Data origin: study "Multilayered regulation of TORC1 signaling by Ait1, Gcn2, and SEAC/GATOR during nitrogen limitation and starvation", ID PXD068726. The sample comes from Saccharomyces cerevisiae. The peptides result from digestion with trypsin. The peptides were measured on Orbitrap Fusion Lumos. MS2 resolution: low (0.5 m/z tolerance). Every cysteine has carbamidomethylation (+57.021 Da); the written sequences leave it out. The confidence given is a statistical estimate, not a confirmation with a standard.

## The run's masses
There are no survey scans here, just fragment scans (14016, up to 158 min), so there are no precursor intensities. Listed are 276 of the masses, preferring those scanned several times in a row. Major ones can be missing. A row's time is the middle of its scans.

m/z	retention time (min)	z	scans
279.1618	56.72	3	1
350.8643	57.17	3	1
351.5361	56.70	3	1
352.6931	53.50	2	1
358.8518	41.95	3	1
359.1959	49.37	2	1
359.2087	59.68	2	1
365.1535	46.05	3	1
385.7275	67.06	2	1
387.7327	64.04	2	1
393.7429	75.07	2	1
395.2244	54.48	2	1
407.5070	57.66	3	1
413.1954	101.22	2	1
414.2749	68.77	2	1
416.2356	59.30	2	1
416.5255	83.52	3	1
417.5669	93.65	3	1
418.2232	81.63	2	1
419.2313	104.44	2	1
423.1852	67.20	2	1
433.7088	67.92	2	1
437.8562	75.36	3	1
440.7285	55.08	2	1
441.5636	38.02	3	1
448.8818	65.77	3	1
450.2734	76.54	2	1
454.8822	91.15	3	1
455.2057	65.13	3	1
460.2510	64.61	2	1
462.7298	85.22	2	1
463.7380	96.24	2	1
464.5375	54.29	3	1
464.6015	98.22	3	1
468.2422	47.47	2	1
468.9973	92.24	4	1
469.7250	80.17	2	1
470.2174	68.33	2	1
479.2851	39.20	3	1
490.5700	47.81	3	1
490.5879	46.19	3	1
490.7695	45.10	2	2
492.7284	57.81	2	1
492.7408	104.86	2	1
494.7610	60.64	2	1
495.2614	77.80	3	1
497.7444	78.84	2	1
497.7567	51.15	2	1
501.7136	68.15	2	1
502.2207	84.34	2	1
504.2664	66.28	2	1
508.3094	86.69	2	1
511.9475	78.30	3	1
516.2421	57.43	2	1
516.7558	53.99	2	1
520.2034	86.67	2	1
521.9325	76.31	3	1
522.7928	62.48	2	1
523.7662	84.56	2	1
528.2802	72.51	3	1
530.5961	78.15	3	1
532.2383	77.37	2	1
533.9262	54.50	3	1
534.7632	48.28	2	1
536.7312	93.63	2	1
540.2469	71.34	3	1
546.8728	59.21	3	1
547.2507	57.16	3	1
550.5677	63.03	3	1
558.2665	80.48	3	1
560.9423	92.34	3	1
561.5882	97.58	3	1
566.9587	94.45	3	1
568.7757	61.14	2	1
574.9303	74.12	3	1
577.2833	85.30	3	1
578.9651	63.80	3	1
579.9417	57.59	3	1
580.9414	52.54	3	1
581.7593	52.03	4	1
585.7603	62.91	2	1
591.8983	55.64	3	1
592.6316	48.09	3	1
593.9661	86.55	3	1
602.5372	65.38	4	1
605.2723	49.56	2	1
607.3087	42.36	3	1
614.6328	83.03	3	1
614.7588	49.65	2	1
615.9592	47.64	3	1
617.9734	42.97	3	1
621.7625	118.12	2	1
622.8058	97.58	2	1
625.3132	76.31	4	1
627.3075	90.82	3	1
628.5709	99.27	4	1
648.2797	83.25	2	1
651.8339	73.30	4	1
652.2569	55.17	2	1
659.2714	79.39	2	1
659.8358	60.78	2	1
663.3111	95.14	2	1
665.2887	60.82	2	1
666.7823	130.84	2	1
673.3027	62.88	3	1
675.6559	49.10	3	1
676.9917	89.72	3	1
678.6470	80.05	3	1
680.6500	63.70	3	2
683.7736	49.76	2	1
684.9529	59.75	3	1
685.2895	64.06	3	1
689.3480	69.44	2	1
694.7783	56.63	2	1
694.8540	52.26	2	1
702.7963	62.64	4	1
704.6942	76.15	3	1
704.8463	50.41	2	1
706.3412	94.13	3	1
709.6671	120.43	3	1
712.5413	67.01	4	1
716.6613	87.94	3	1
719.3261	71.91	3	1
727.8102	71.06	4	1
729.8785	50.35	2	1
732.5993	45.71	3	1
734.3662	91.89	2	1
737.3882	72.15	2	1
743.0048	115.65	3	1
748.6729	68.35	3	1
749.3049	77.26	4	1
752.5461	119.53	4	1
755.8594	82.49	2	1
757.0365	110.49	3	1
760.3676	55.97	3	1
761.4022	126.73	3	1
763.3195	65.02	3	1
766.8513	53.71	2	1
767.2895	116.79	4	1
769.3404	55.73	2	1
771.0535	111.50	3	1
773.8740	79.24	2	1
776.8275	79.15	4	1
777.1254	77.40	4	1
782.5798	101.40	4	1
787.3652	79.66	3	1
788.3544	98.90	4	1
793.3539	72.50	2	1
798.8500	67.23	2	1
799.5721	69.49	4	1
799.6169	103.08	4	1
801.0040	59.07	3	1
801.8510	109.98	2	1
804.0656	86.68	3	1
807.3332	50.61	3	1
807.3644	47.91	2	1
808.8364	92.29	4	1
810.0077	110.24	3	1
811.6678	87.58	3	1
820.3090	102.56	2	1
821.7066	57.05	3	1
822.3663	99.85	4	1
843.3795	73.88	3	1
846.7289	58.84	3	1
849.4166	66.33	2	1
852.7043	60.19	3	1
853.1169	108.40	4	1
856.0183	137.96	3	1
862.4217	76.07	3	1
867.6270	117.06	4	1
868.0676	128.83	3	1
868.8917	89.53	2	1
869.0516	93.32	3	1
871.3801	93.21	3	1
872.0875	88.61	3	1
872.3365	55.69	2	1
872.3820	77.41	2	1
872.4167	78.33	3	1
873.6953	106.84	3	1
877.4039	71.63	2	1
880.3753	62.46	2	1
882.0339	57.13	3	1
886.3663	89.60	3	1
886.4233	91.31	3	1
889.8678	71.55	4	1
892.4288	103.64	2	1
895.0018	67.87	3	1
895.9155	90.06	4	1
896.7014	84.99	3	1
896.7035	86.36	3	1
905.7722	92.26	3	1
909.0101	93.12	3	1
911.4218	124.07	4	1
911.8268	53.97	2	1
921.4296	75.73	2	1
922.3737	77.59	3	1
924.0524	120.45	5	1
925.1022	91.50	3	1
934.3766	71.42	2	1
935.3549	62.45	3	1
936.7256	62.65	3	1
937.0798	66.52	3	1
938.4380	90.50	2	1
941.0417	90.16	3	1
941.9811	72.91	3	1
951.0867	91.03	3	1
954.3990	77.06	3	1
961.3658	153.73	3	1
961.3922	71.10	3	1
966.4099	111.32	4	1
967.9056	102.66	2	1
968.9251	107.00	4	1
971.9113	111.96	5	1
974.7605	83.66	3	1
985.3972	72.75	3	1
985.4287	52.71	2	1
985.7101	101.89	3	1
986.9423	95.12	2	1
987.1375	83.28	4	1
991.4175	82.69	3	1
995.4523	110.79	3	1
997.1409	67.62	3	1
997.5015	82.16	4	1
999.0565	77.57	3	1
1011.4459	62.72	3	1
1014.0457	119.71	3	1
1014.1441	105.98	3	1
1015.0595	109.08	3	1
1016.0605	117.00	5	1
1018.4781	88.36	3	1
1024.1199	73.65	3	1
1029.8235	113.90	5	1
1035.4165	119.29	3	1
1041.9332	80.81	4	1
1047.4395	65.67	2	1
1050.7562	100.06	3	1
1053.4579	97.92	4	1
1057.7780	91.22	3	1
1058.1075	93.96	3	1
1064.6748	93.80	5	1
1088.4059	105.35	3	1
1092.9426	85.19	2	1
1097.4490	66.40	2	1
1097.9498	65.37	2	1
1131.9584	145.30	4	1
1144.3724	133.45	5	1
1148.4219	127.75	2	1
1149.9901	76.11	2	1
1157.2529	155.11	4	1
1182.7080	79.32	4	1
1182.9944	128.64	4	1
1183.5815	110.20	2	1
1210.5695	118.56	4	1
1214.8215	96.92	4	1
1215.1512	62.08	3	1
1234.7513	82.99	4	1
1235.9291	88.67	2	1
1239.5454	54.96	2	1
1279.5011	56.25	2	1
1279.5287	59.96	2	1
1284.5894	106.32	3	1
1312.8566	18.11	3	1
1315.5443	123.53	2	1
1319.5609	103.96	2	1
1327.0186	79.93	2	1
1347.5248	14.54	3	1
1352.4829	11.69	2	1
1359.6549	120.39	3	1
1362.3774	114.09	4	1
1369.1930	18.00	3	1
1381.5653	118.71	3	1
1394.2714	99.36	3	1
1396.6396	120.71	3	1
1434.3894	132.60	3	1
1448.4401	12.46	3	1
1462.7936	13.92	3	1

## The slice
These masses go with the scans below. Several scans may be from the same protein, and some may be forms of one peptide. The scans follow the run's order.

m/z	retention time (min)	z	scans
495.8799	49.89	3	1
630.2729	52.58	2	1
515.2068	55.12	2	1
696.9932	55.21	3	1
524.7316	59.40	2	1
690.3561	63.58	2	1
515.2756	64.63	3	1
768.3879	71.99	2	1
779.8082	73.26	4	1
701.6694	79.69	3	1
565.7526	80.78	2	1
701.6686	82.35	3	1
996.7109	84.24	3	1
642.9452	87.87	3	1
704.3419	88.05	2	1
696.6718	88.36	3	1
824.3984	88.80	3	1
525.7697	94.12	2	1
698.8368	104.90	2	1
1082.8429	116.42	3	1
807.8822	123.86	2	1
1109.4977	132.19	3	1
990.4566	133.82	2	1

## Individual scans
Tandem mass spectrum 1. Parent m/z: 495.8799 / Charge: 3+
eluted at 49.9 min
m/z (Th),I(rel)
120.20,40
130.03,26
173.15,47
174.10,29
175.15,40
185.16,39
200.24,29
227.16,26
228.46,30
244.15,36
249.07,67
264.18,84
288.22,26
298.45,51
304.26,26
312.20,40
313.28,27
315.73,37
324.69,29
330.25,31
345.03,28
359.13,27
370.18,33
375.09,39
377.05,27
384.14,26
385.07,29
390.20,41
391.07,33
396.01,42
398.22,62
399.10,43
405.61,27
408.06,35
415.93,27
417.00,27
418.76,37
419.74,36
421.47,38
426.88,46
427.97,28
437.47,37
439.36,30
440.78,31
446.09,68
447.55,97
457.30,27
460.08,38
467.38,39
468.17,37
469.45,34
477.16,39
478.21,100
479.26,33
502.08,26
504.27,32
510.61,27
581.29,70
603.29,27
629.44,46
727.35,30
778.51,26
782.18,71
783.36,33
Interpretation: FENSQSNLS(ph)SHR (favoured); else FENSQSNLSS(ph)HR (outside chance)
Too few site-determining ions to place the modification firmly.
Source protein: Membrane-anchored lipid-binding protein YSP2 (YSP2, Q06681)
Fragment matches for the first candidate: 120.20: imm(F), 175.15: y1, 200.24: y3^2, 249.07: a2, 312.20: y2, 440.78: y7^2, 478.21: b4, 479.26: b4 M+1, 581.29: y5-H3PO4

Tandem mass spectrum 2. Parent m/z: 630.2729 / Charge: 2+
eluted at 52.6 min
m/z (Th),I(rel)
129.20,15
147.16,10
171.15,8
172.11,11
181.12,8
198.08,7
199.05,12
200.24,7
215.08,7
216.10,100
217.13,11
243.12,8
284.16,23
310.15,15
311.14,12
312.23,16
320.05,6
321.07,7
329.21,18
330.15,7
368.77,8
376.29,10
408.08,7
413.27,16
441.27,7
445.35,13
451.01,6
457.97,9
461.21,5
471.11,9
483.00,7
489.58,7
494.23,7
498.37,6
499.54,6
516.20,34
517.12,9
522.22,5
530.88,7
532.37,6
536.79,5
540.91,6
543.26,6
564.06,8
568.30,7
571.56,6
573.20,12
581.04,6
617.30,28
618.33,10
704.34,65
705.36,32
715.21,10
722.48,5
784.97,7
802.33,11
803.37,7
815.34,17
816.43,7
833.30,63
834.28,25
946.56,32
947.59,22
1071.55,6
Interpretation: TNLESTAS(ph)NSR (favoured); else TNLESTASNS(ph)R (outside chance)
Too few site-determining ions to place the modification firmly.
Source protein: Quinidine resistance protein 3 (QDR3, P38227)
Fragment matches for the first candidate: 198.08: b2-H2O, 199.05: b2-NH3, 216.10: b2, 312.23: b3-NH3, 329.21: b3, 376.29: y3, 441.27: b4-NH3, 445.35: y4-H3PO4, 516.20: y5-H3PO4, 517.12: y5-H3PO4 M+1, 530.88: y10-H3PO4^2, 543.26: y4, 617.30: y6-H3PO4, 618.33: y6-H3PO4 M+1, 704.34: y7-H3PO4, 705.36: y7-H3PO4 M+1, 715.21: y6, 802.33: y7, 803.37: y7 M+1, 833.30: y8-H3PO4, 834.28: y8-H3PO4 M+1, 946.56: y9-H3PO4, 947.59: y9-H3PO4 M+1

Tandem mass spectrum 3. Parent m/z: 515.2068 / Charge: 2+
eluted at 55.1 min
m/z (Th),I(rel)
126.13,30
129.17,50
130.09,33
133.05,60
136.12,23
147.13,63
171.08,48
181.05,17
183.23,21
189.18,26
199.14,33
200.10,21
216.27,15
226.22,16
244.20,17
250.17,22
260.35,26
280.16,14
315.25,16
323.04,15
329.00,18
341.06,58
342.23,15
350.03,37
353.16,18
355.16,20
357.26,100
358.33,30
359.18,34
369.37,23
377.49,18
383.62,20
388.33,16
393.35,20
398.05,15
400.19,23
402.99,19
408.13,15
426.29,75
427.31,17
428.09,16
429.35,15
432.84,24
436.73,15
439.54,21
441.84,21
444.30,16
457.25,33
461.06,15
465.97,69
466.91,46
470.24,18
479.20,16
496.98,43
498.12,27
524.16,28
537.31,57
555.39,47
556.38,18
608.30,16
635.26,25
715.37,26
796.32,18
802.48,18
Interpretation: ESCES(ph)PLK (probable)
Source protein: DNA damage checkpoint protein 1 (DDC1, Q08949)
Fragment matches: 129.17: y1-H2O, 147.13: y1, 189.18: a2, 199.14: b2-H2O, 260.35: y2, 357.26: y3, 358.33: y3 M+1, 359.18: b3-H2O, 426.29: y4-H3PO4, 427.31: y4-H3PO4 M+1, 465.97: precursor-H3PO4^2, 524.16: y4, 555.39: y5-H3PO4, 556.38: y5-H3PO4 M+1, 715.37: y6-H3PO4, 796.32: y6-NH3, 802.48: y7-H3PO4

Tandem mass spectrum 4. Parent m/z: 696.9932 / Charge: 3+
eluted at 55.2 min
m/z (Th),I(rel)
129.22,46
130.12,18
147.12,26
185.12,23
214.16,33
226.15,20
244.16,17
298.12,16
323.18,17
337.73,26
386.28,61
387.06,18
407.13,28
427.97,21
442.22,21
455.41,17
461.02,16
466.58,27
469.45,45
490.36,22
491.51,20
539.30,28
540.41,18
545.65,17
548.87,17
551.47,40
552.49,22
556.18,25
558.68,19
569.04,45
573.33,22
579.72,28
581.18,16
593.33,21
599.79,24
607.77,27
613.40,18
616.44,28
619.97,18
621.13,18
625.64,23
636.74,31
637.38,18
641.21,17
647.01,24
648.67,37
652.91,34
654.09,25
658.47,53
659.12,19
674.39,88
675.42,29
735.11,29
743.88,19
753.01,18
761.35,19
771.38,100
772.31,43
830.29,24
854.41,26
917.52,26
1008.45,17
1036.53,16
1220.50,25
Interpretation: TRDSITSSSTTT(ph)PPSSQQK (uncertain); else TRDSITSSSTT(ph)TPPSSQQK (outside chance); else TRDSITSSS(ph)TTTPPSSQQK (outside chance); else TRDSITSS(ph)STTTPPSSQQK (outside chance)
Too few site-determining ions to place the modification firmly.
Source protein: CTD kinase subunit gamma (CTK3, P46963), if the peptide is right
Fragment matches for the first candidate: 129.22: y1-H2O, 147.12: y1, 337.73: b6^2 or y6^2, 386.28: y7^2 or y3-NH3, 427.97: y8-H3PO4^2, 442.22: b4-H2O, 490.36: y4, 569.04: b11^2 or y10-H2O^2, 573.33: b5, 674.39: y6 or b6, 761.35: b7, 771.38: y7, 772.31: y7 M+1, 854.41: y8-H3PO4, 1036.53: b10, 1220.50: b12-H3PO4

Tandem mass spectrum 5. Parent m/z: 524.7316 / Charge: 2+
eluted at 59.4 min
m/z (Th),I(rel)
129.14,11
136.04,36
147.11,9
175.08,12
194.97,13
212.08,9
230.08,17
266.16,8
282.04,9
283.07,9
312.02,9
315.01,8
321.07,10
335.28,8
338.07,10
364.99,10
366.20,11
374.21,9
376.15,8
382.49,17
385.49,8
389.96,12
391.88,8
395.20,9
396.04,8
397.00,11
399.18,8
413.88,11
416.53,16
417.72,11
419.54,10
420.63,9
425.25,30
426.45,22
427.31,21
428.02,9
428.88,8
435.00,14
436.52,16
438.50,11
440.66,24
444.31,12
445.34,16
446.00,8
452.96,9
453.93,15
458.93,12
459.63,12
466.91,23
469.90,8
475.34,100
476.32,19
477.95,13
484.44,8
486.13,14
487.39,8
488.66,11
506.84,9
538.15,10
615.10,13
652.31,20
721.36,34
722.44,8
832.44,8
Interpretation: TQS(ph)NLSYR (favoured); else T(ph)QSNLSYR (outside chance)
Too few site-determining ions to place the modification firmly.
Source protein: Proteasome activator BLM10 (BLM10, P43583)
Fragment matches for the first candidate: 136.04: imm(Y), 175.08: y1, 212.08: b2-H2O, 230.08: b2, 338.07: y2, 397.00: b3, 425.25: y3, 475.34: precursor-H3PO4^2, 538.15: y4, 652.31: y5, 721.36: y6-H3PO4, 722.44: y6-H3PO4 M+1

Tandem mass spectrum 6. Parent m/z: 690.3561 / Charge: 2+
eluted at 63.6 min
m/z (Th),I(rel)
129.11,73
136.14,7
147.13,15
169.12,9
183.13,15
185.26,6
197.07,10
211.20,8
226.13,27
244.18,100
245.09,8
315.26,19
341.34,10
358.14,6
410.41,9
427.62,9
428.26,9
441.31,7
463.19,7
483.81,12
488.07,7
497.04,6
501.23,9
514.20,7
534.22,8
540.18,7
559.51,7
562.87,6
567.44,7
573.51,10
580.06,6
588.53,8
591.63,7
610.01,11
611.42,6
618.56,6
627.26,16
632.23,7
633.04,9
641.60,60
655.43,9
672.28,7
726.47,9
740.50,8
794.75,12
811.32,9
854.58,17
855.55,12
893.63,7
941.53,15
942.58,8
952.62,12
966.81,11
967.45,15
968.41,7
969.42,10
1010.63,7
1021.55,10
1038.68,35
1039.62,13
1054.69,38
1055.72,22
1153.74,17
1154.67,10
Interpretation: KVLS(ph)SNGGEIAPK (probable); else KVLSS(ph)NGGEIAPK (outside chance)
Too few site-determining ions to place the modification firmly.
Source protein: Quinidine resistance protein 3 (QDR3, P38227)
Fragment matches for the first candidate: 129.11: y1-H2O, 147.13: y1, 211.20: b2-NH3, 226.13: y2-H2O, 244.18: y2, 315.26: y3, 341.34: b3, 410.41: b4-H3PO4 or y4-H2O, 428.26: y4, 567.44: a5, 611.42: b6-H3PO4, 641.60: precursor-H3PO4^2, 854.58: b9-H3PO4 or y9-H2O, 941.53: y10-H3PO4, 942.58: y10-H3PO4 M+1, 952.62: b9, 1021.55: y10-H2O, 1038.68: b11-H3PO4, 1054.69: y11-H3PO4, 1055.72: y11-H3PO4 M+1, 1153.74: y12-H3PO4, 1154.67: y12-H3PO4 M+1

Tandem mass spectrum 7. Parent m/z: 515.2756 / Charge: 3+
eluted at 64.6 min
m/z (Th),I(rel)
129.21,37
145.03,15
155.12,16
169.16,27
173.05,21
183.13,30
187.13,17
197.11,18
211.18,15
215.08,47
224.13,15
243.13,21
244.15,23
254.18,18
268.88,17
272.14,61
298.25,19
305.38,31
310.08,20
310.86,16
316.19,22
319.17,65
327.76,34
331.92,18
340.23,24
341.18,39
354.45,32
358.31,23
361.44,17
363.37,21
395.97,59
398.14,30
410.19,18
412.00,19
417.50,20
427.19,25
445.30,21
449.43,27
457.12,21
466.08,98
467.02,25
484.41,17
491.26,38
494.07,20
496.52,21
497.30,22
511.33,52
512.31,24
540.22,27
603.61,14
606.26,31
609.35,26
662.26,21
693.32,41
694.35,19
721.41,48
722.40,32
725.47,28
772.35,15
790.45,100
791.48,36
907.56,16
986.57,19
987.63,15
Interpretation: unassigned

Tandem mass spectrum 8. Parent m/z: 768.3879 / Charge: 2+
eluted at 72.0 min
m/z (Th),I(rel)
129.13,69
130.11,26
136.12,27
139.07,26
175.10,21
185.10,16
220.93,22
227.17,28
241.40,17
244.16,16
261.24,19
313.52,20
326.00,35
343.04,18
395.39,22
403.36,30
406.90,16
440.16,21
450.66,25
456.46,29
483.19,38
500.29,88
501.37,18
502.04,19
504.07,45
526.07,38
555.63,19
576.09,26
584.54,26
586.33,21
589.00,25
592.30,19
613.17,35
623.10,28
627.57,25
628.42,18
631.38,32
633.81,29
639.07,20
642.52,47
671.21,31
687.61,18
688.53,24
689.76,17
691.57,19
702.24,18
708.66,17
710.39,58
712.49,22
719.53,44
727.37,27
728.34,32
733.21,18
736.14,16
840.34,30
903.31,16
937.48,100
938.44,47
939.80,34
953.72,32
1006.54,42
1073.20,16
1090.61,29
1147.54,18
Interpretation: KTTTS(ph)PINIPGGNR (favoured); else KT(ph)TTSPINIPGGNR (outside chance); else KTTT(ph)SPINIPGGNR (outside chance); else KTT(ph)TSPINIPGGNR (outside chance)
Too few site-determining ions to place the modification firmly.
Source protein: PHO85 cyclin-7 (PCL7, P40186)
Fragment matches for the first candidate: 175.10: y1, 403.36: y4, 500.29: y5, 504.07: y10-H3PO4^2, 613.17: y6, 719.53: precursor-H3PO4^2, 727.37: y7, 840.34: y8, 937.48: y9, 938.44: y9 M+1, 1006.54: y10-H3PO4

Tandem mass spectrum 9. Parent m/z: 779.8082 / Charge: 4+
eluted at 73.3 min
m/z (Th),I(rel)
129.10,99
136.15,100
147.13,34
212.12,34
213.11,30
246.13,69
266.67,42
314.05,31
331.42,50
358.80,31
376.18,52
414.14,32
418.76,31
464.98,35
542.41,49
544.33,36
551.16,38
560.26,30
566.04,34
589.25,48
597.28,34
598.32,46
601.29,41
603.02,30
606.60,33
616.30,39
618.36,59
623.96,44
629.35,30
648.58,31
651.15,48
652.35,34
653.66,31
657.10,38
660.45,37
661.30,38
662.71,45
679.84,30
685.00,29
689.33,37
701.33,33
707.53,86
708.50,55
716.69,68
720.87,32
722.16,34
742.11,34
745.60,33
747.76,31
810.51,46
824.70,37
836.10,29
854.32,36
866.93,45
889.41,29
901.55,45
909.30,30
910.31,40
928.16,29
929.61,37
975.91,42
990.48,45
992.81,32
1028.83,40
Interpretation: KCSPSFEQYDNDDT(ph)EDDAGEDKDEVK (favoured); else KCSPSFEQY(ph)DNDDTEDDAGEDKDEVK (outside chance)
Too few site-determining ions to place the modification firmly.
Source protein: Calcium channel YVC1 (YVC1, Q12324)
Fragment matches for the first candidate: 129.10: y1-H2O, 136.15: imm(Y), 147.13: y1, 246.13: y2, 376.18: b3, 418.76: b7^2, 560.26: b5, 618.36: y5, 990.48: y9

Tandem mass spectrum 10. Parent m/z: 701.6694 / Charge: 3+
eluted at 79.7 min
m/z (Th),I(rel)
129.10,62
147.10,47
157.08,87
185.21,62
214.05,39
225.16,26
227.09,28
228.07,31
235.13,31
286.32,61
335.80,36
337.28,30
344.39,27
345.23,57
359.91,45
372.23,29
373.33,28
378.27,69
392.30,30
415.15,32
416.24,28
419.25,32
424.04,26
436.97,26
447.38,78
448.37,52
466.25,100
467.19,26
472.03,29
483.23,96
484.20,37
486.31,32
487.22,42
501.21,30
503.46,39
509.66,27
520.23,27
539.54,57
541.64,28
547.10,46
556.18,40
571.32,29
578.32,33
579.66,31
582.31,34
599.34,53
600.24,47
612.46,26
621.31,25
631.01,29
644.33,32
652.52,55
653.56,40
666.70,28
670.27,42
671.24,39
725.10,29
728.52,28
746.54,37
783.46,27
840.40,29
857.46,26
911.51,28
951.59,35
Interpretation: LAPHHNIFM(ox)ANLESS(ph)PTK (probable); else LAPHHNIFM(ox)ANLES(ph)SPTK (outside chance)
Too few site-determining ions to place the modification firmly.
Source protein: SWI5-dependent HO expression protein 3 (SHE3, P38272)
Fragment matches for the first candidate: 129.10: y1-H2O, 147.10: y1, 157.08: a2, 185.21: b2, 335.80: b6^2, 345.23: y3, 372.23: y7-H3PO4^2, 392.30: b7^2, 419.25: b4, 501.21: y5-H3PO4, 539.54: b9^2, 556.18: b5, 599.34: y5, 670.27: b6, 728.52: y6, 783.46: b7, 857.46: y8-H3PO4, 911.51: y15^2

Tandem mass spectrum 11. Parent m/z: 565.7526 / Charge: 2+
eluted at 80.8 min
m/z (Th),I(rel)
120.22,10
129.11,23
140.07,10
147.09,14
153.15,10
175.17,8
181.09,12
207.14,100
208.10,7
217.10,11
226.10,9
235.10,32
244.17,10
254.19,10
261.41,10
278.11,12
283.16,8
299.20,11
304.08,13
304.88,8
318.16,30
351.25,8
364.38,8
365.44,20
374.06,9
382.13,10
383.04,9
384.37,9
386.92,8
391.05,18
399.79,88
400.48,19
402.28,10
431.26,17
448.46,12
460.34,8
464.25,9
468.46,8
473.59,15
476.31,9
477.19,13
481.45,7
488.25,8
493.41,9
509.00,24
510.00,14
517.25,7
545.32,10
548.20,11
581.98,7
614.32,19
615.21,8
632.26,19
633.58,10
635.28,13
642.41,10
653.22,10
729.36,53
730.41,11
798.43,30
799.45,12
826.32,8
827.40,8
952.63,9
Interpretation: SFS(ph)PSNLGNK (secure)
Source protein: Membrane-anchored lipid-binding protein YSP2 (YSP2, Q06681)
Fragment matches: 129.11: y1-H2O, 147.09: y1, 207.14: a2, 217.10: b2-H2O, 235.10: b2, 304.08: b3-H3PO4, 318.16: y3, 374.06: a3, 399.79: y8-H3PO4^2, 431.26: y4, 488.25: b5-H3PO4, 545.32: y5, 614.32: y6-H2O, 632.26: y6, 729.36: y7, 730.41: y7 M+1, 798.43: y8-H3PO4, 799.45: y8-H3PO4 M+1

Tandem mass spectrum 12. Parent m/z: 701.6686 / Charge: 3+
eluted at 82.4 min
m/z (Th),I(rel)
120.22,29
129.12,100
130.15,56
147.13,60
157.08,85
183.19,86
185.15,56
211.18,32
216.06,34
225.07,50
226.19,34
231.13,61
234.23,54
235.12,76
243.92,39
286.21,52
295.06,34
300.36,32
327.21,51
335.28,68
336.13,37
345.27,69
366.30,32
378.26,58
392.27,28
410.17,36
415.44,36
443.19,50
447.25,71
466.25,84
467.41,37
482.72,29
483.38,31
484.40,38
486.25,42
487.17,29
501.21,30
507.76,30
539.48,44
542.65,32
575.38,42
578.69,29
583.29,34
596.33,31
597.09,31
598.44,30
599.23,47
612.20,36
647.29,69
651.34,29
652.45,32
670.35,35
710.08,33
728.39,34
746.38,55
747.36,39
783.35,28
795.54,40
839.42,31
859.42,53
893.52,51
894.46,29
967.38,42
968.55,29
The same precursor as scan 10, but 3 min later. Shared peaks include scan 10's b6, b7, b7^2, b9^2, y1, y3, y5 and y6.
Interpretation: LAPHHNIFM(ox)ANLESS(ph)PTK (probable); else LAPHHNIFM(ox)ANLES(ph)SPTK (outside chance)
Too few site-determining ions to place the modification firmly.
Source protein: SWI5-dependent HO expression protein 3 (SHE3, P38272)
Fragment matches for the first candidate: 120.22: imm(F), 129.12: y1-H2O, 147.13: y1, 157.08: a2, 185.15: b2, 345.27: y3, 392.27: b7^2, 501.21: y5-H3PO4, 539.48: b9^2, 578.69: y10-H2O^2 or y10-NH3^2, 599.23: y5, 670.35: b6, 728.39: y6, 783.35: b7

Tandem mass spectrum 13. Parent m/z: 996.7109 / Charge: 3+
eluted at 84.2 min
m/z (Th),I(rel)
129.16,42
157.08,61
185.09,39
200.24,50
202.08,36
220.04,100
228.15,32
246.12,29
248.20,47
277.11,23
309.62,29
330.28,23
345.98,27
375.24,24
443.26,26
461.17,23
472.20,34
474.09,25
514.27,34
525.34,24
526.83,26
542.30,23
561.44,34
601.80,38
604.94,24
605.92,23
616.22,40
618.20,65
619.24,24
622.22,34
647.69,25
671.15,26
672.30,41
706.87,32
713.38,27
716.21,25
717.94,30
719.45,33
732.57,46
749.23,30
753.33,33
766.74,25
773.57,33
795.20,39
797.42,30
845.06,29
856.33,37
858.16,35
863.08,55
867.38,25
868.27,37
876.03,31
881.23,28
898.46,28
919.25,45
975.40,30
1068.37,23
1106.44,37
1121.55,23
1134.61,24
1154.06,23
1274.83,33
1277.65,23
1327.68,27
Interpretation: CSPS(ph)FEQYDNDDTEDDAGEDKDEVK (uncertain); else CSPSFEQYDNDDT(ph)EDDAGEDKDEVK (outside chance); else CSPSFEQY(ph)DNDDTEDDAGEDKDEVK (outside chance); else CS(ph)PSFEQYDNDDTEDDAGEDKDEVK (outside chance)
Too few site-determining ions to place the modification firmly.
Source protein: Calcium channel YVC1 (YVC1, Q12324)
Fragment matches for the first candidate: 220.04: a2, 228.15: y2-H2O, 246.12: y2, 309.62: y5^2, 330.28: b5^2, 375.24: y3, 618.20: y5, 619.24: y5 M+1, 716.21: y6-NH3, 919.25: y8

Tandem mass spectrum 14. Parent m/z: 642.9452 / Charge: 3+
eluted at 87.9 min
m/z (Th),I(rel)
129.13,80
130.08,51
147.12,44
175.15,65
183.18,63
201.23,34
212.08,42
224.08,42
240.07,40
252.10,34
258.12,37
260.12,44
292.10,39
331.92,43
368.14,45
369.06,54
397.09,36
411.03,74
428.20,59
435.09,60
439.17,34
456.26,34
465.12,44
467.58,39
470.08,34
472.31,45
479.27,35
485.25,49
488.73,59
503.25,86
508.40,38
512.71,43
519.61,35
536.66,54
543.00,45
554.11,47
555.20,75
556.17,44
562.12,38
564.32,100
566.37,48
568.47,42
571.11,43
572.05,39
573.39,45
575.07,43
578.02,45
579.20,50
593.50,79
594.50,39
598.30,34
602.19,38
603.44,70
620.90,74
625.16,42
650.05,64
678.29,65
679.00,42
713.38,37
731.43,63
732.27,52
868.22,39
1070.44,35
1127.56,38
Interpretation: EQS(ph)FDIGTTHEVACPR (secure)
Source protein: DNA damage checkpoint protein 1 (DDC1, Q08949)
Fragment matches: 175.15: y1, 258.12: b2, 397.09: a3, 485.25: y8^2 or y4-H2O, 503.25: y4, 564.32: y10^2, 602.19: y5, 620.90: y11^2, 678.29: y12^2, 731.43: y6, 1070.44: y9, 1127.56: y10

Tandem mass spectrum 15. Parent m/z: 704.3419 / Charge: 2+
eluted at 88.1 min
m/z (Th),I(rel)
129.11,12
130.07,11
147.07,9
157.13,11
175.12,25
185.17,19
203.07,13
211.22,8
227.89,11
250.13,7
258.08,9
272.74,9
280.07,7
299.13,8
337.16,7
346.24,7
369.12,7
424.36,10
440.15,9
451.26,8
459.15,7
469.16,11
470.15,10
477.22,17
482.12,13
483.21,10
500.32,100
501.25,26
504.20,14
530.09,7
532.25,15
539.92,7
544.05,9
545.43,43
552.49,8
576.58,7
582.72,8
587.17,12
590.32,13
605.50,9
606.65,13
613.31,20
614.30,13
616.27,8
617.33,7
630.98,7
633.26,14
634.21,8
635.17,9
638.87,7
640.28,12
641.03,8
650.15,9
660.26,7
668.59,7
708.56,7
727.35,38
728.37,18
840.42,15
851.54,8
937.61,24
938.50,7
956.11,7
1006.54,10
Interpretation: TTTS(ph)PINIPGGNR (probable)
Source protein: PHO85 cyclin-7 (PCL7, P40186)
Fragment matches: 157.13: y1-H2O, 175.12: y1 or a2, 185.17: b2-H2O, 203.07: b2, 346.24: y3, 500.32: y5, 501.25: y5 M+1, 613.31: y6, 727.35: y7, 728.37: y7 M+1, 840.42: y8, 937.61: y9, 938.50: y9 M+1, 1006.54: y10-H3PO4

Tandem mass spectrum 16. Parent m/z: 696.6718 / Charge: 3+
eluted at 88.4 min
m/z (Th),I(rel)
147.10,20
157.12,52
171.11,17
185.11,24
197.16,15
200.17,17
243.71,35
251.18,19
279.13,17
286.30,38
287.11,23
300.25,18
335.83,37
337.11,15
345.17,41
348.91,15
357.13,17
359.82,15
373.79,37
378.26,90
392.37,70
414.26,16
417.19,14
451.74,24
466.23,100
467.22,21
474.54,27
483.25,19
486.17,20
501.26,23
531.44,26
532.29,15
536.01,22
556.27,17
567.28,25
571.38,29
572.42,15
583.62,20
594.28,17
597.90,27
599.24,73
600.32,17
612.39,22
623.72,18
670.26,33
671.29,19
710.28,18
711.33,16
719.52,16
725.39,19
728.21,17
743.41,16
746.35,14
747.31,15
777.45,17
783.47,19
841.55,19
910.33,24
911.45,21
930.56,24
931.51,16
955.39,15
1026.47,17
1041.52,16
Interpretation: LAPHHNIFMANLESS(ph)PTK at M+1 (probable)
Source protein: SWI5-dependent HO expression protein 3 (SHE3, P38272)
Fragment matches: 147.10: y1, 157.12: a2, 185.11: b2, 300.25: y5^2, 335.83: b6^2, 345.17: y3, 378.26: b10^3, 392.37: b7^2, 414.26: y4-H3PO4, 466.23: b8^2, 501.26: y5-H3PO4, 531.44: b9^2, 556.27: b5, 567.28: b10^2, 599.24: y5, 600.32: y5 M+1, 623.72: b11^2, 670.26: b6, 671.29: b6 M+1, 710.28: y6-H2O, 728.21: y6, 743.41: y7-H3PO4, 783.47: b7, 930.56: b8, 931.51: b8 M+1, 955.39: y8, 1026.47: y9

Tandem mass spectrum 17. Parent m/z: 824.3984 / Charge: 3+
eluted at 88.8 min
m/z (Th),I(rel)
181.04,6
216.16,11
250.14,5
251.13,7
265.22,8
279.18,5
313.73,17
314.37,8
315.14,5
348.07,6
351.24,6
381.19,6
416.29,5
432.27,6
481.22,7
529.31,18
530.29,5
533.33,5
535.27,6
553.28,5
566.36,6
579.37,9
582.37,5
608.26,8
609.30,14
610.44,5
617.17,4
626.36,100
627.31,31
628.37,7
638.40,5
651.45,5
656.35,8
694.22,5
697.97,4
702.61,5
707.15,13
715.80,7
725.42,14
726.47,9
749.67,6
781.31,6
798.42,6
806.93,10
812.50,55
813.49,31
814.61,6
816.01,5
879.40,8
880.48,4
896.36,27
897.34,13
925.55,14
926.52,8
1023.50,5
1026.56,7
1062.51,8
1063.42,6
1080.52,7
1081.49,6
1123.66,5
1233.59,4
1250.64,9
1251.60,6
Interpretation: TNVTHNNDPSTS(ph)PTISVPPGVTR (uncertain); else TNVTHNNDPS(ph)TSPTISVPPGVTR (outside chance); else TNVTHNNDPST(ph)SPTISVPPGVTR (outside chance)
Too few site-determining ions to place the modification firmly.
Source protein: SWI5-dependent HO expression protein 3 (SHE3, P38272)
Fragment matches for the first candidate: 216.16: b2, 265.22: y5^2, 313.73: y6^2, 416.29: b4, 432.27: y4, 529.31: y5, 530.29: y5 M+1, 535.27: b5-H2O, 553.28: b5, 608.26: y6-H2O, 609.30: y6-NH3, 610.44: y6-NH3 M+1, 626.36: y6, 627.31: y6 M+1, 725.42: y7, 812.50: y8, 813.49: y8 M+1, 879.40: b8-NH3, 880.48: b8-NH3 M+1, 896.36: b8, 897.34: b8 M+1, 925.55: y9, 926.52: y9 M+1, 1026.56: y10, 1062.51: b10-H2O, 1080.52: b10, 1081.49: b10 M+1, 1123.66: y11

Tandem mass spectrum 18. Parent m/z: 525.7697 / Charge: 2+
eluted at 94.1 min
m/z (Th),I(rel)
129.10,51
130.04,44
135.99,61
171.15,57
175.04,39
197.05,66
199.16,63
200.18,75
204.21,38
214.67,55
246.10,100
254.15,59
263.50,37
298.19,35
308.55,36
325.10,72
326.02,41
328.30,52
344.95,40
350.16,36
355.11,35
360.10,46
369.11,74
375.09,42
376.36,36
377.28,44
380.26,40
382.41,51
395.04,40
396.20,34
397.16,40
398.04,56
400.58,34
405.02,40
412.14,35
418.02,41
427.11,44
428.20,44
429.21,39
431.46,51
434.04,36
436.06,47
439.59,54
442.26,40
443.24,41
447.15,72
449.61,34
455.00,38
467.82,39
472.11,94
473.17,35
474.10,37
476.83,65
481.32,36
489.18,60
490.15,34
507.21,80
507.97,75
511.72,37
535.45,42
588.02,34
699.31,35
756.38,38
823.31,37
Interpretation: T(ph)LGNIPEVK (favoured)
Source protein: Ubiquitin carboxyl-terminal hydrolase 9 (UBP9, P39967), if the peptide is right
Fragment matches: 197.05: b2-H3PO4, 246.10: y2, 254.15: b3-H3PO4, 375.09: y3, 472.11: y4, 473.17: y4 M+1, 476.83: precursor-H3PO4^2, 481.32: b5-H3PO4, 699.31: y6, 756.38: y7

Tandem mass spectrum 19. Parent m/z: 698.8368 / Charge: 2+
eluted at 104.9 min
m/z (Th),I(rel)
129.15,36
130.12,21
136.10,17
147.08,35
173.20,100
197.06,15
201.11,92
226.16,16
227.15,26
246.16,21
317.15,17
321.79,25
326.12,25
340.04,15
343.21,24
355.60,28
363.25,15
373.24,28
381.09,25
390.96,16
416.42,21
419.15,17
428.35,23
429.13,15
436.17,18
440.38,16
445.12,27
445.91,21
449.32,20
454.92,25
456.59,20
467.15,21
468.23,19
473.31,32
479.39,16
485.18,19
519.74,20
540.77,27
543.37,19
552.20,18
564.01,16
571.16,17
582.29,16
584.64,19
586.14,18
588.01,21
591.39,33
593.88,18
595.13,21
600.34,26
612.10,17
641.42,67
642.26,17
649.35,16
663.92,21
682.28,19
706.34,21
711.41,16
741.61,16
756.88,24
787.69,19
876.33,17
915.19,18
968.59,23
Interpretation: SLLDCS(ph)PVQAVK (probable)
Source protein: PHO85 cyclin-7 (PCL7, P40186)
Fragment matches: 129.15: y1-H2O, 147.08: y1, 173.20: a2, 201.11: b2, 246.16: y2, 317.15: y3, 445.12: y4, 571.16: b5-H2O, 641.42: y6, 642.26: y6 M+1

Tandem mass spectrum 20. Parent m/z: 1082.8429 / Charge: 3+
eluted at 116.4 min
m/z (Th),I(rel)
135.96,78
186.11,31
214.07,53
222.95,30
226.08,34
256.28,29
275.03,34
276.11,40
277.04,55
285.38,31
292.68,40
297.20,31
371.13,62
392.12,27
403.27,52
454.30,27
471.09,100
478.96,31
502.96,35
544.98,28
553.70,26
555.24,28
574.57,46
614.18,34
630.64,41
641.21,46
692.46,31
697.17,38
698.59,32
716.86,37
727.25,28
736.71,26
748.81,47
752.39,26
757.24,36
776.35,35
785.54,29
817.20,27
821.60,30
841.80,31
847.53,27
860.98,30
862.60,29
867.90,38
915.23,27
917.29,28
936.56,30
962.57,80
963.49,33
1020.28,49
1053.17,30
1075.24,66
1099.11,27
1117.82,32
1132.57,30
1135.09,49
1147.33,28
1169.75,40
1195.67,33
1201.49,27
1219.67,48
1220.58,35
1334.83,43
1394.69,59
Interpretation: IYT(ph)EASRSLYEYQLDDSGIDATTAQVTR (outside chance); else IYTEASRS(ph)LYEYQLDDSGIDATTAQVTR (outside chance); else IYTEAS(ph)RSLYEYQLDDSGIDATTAQVTR (outside chance); else IYTEASRSLY(ph)EYQLDDSGIDATTAQVTR (outside chance)
Too few site-determining ions to place the modification firmly.
Source protein: Quinidine resistance protein 3 (QDR3, P38227)
Fragment matches for the first candidate: 135.96: imm(Y), 276.11: y2, 277.04: b2, 727.25: b6-H2O, 776.35: y7, 847.53: y8, 962.57: y9, 963.49: y9 M+1, 1132.57: y11, 1201.49: y12-H2O, 1219.67: y12, 1220.58: y12 M+1, 1334.83: y13

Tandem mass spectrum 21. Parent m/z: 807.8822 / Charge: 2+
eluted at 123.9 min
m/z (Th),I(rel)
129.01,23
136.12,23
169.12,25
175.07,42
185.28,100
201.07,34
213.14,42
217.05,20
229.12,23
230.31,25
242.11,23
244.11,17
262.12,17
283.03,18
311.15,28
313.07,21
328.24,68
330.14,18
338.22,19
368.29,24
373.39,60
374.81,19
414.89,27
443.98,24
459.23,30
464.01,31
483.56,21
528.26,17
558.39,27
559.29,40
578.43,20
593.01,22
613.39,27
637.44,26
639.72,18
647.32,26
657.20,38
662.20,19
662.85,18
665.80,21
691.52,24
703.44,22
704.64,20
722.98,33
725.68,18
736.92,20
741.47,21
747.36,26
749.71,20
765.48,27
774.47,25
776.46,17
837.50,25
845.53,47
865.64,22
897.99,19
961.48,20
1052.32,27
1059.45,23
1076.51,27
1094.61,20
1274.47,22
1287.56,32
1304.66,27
Interpretation: LVDIDDVAFSS(ph)PTR (probable); else LVDIDDVAFS(ph)SPTR (outside chance)
Too few site-determining ions to place the modification firmly.
Source protein: Ubiquitin-like-specific protease 2 (ULP2, P40537)
Fragment matches for the first candidate: 175.07: y1, 185.28: a2, 213.14: b2, 328.24: b3, 373.39: y3, 528.26: a5, 747.36: y7-H3PO4, 774.47: y6, 845.53: y7, 961.48: y9-H3PO4, 1059.45: y9, 1076.51: y10-H3PO4, 1287.56: y11, 1304.66: y12-H3PO4

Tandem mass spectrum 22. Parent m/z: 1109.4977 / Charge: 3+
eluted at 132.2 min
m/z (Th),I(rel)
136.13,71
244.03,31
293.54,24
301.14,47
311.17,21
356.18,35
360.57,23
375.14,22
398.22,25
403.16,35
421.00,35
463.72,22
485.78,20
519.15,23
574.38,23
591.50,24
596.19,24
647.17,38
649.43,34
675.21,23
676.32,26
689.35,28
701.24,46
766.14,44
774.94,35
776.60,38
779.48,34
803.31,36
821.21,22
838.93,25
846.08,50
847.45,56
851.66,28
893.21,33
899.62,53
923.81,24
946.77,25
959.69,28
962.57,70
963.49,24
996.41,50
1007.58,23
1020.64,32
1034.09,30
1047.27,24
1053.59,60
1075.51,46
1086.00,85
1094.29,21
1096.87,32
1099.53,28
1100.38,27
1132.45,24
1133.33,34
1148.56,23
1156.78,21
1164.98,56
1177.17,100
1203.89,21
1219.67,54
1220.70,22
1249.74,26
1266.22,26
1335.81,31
Interpretation: IYTEAS(ph)RS(ph)LYEYQLDDSGIDATTAQVTR (outside chance); else IYT(ph)EASRS(ph)LYEYQLDDSGIDATTAQVTR (outside chance); else IYTEASRS(ph)LY(ph)EYQLDDSGIDATTAQVTR (outside chance); else IYTEAS(ph)RSLY(ph)EYQLDDSGIDATTAQVTR (outside chance)
Too few site-determining ions to place the modification firmly.
Source protein: Quinidine resistance protein 3 (QDR3, P38227), if the peptide is right
Fragment matches for the first candidate: 136.13: imm(Y), 375.14: y3, 485.78: b8-H3PO4^2, 574.38: y5, 591.50: b9^2, 776.60: y7, 846.08: y16^2, 847.45: y8, 962.57: y9, 963.49: y9 M+1, 1075.51: y10, 1219.67: y12, 1220.70: y12 M+1

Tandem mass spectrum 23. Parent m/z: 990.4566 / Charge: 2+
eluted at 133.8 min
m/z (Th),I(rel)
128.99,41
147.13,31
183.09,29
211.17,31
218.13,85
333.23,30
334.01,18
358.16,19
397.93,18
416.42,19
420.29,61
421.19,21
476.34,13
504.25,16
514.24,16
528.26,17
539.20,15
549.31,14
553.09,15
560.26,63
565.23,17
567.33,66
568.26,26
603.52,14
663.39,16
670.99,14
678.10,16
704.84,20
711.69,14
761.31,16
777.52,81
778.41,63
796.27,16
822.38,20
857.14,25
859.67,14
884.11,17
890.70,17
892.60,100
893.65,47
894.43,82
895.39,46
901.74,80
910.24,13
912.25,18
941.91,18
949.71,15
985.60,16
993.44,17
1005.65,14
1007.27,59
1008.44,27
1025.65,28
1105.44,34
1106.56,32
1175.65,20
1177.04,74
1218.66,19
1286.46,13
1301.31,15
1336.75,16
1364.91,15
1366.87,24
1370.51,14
Interpretation: VNS(ph)RGS(ph)LTDIPIFSDAK (probable)
Source protein: Glycerol 3-phosphate/dihydroxyacetone phosphate dual substrate-specific sn-1 acyltransferase (GPT2, A7A027)
Fragment matches: 147.13: y1, 218.13: y2, 333.23: y3, 420.29: y4, 421.19: y4 M+1, 549.31: y5-H2O, 567.33: y5, 568.26: y5 M+1, 663.39: b6-H3PO4 or y6-NH3, 761.31: b6, 777.52: y7, 884.11: y15^2, 1005.65: y9

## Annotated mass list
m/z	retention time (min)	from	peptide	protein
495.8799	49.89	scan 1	FENSQSNLS(ph)SHR (site uncertain)	YSP2
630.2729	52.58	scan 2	TNLESTAS(ph)NSR (site uncertain)	QDR3
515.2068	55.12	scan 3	ESCES(ph)PLK	DDC1
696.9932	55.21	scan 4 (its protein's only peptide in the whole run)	TRDSITSSSTTT(ph)PPSSQQK (uncertain)	CTK3, if the peptide is right (rests on one peptide)
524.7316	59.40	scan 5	TQS(ph)NLSYR (site uncertain)	BLM10
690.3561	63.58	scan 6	KVLS(ph)SNGGEIAPK (site uncertain)	QDR3
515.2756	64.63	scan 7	unassigned	-
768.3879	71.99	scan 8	KTTTS(ph)PINIPGGNR (site uncertain)	PCL7
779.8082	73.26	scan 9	KCSPSFEQYDNDDT(ph)EDDAGEDKDEVK (site uncertain)	YVC1
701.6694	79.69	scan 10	LAPHHNIFM(ox)ANLESS(ph)PTK (site uncertain)	SHE3
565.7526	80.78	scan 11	SFS(ph)PSNLGNK	YSP2
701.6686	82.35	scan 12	LAPHHNIFM(ox)ANLESS(ph)PTK (site uncertain)	SHE3
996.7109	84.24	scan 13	CSPS(ph)FEQYDNDDTEDDAGEDKDEVK (site uncertain)	YVC1
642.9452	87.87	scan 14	EQS(ph)FDIGTTHEVACPR	DDC1
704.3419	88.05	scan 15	TTTS(ph)PINIPGGNR	PCL7
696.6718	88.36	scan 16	LAPHHNIFMANLESS(ph)PTK at M+1	SHE3
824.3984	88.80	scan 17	TNVTHNNDPSTS(ph)PTISVPPGVTR (site uncertain)	SHE3
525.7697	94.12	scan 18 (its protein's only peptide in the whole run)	T(ph)LGNIPEVK (uncertain)	UBP9, if the peptide is right (rests on one peptide)
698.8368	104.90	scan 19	SLLDCS(ph)PVQAVK	PCL7
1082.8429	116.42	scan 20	IYT(ph)EASRSLYEYQLDDSGIDATTAQVTR (site uncertain)	QDR3
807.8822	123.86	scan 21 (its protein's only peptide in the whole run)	LVDIDDVAFSS(ph)PTR (site uncertain)	ULP2 (rests on one peptide)
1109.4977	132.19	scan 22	IYTEAS(ph)RS(ph)LYEYQLDDSGIDATTAQVTR (only a guess)	QDR3, if the peptide is right
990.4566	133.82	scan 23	VNS(ph)RGS(ph)LTDIPIFSDAK	GPT2

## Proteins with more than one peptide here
- Scans 1 and 11: 2 peptides of Membrane-anchored lipid-binding protein YSP2 (YSP2, Q06681). These scans cover residues 502-513 and 570-579 of its 1438 residues.
- Scans 2, 6 and 20: 3 peptides of Quinidine resistance protein 3 (QDR3, P38227). These scans cover residues 50-60, 376-403 and 433-445 of its 689 residues. Scan 22 may belong here too.
- Scans 3 and 14: 2 peptides of DNA damage checkpoint protein 1 (DDC1, Q08949). These scans cover residues 409-416 and 493-508 of its 612 residues.
- Scans 8, 15 and 19: 3 peptides of PHO85 cyclin-7 (PCL7, P40186). These scans cover residues 9-22 and 64-75 of its 285 residues.
- Scans 9 and 13: 2 peptides of Calcium channel YVC1 (YVC1, Q12324). These scans cover residues 623-648 of its 675 residues.
- Scans 10, 12, 16 and 17: 2 peptides of SWI5-dependent HO expression protein 3 (SHE3, P38272). These scans cover residues 14-31 and 383-405 of its 425 residues.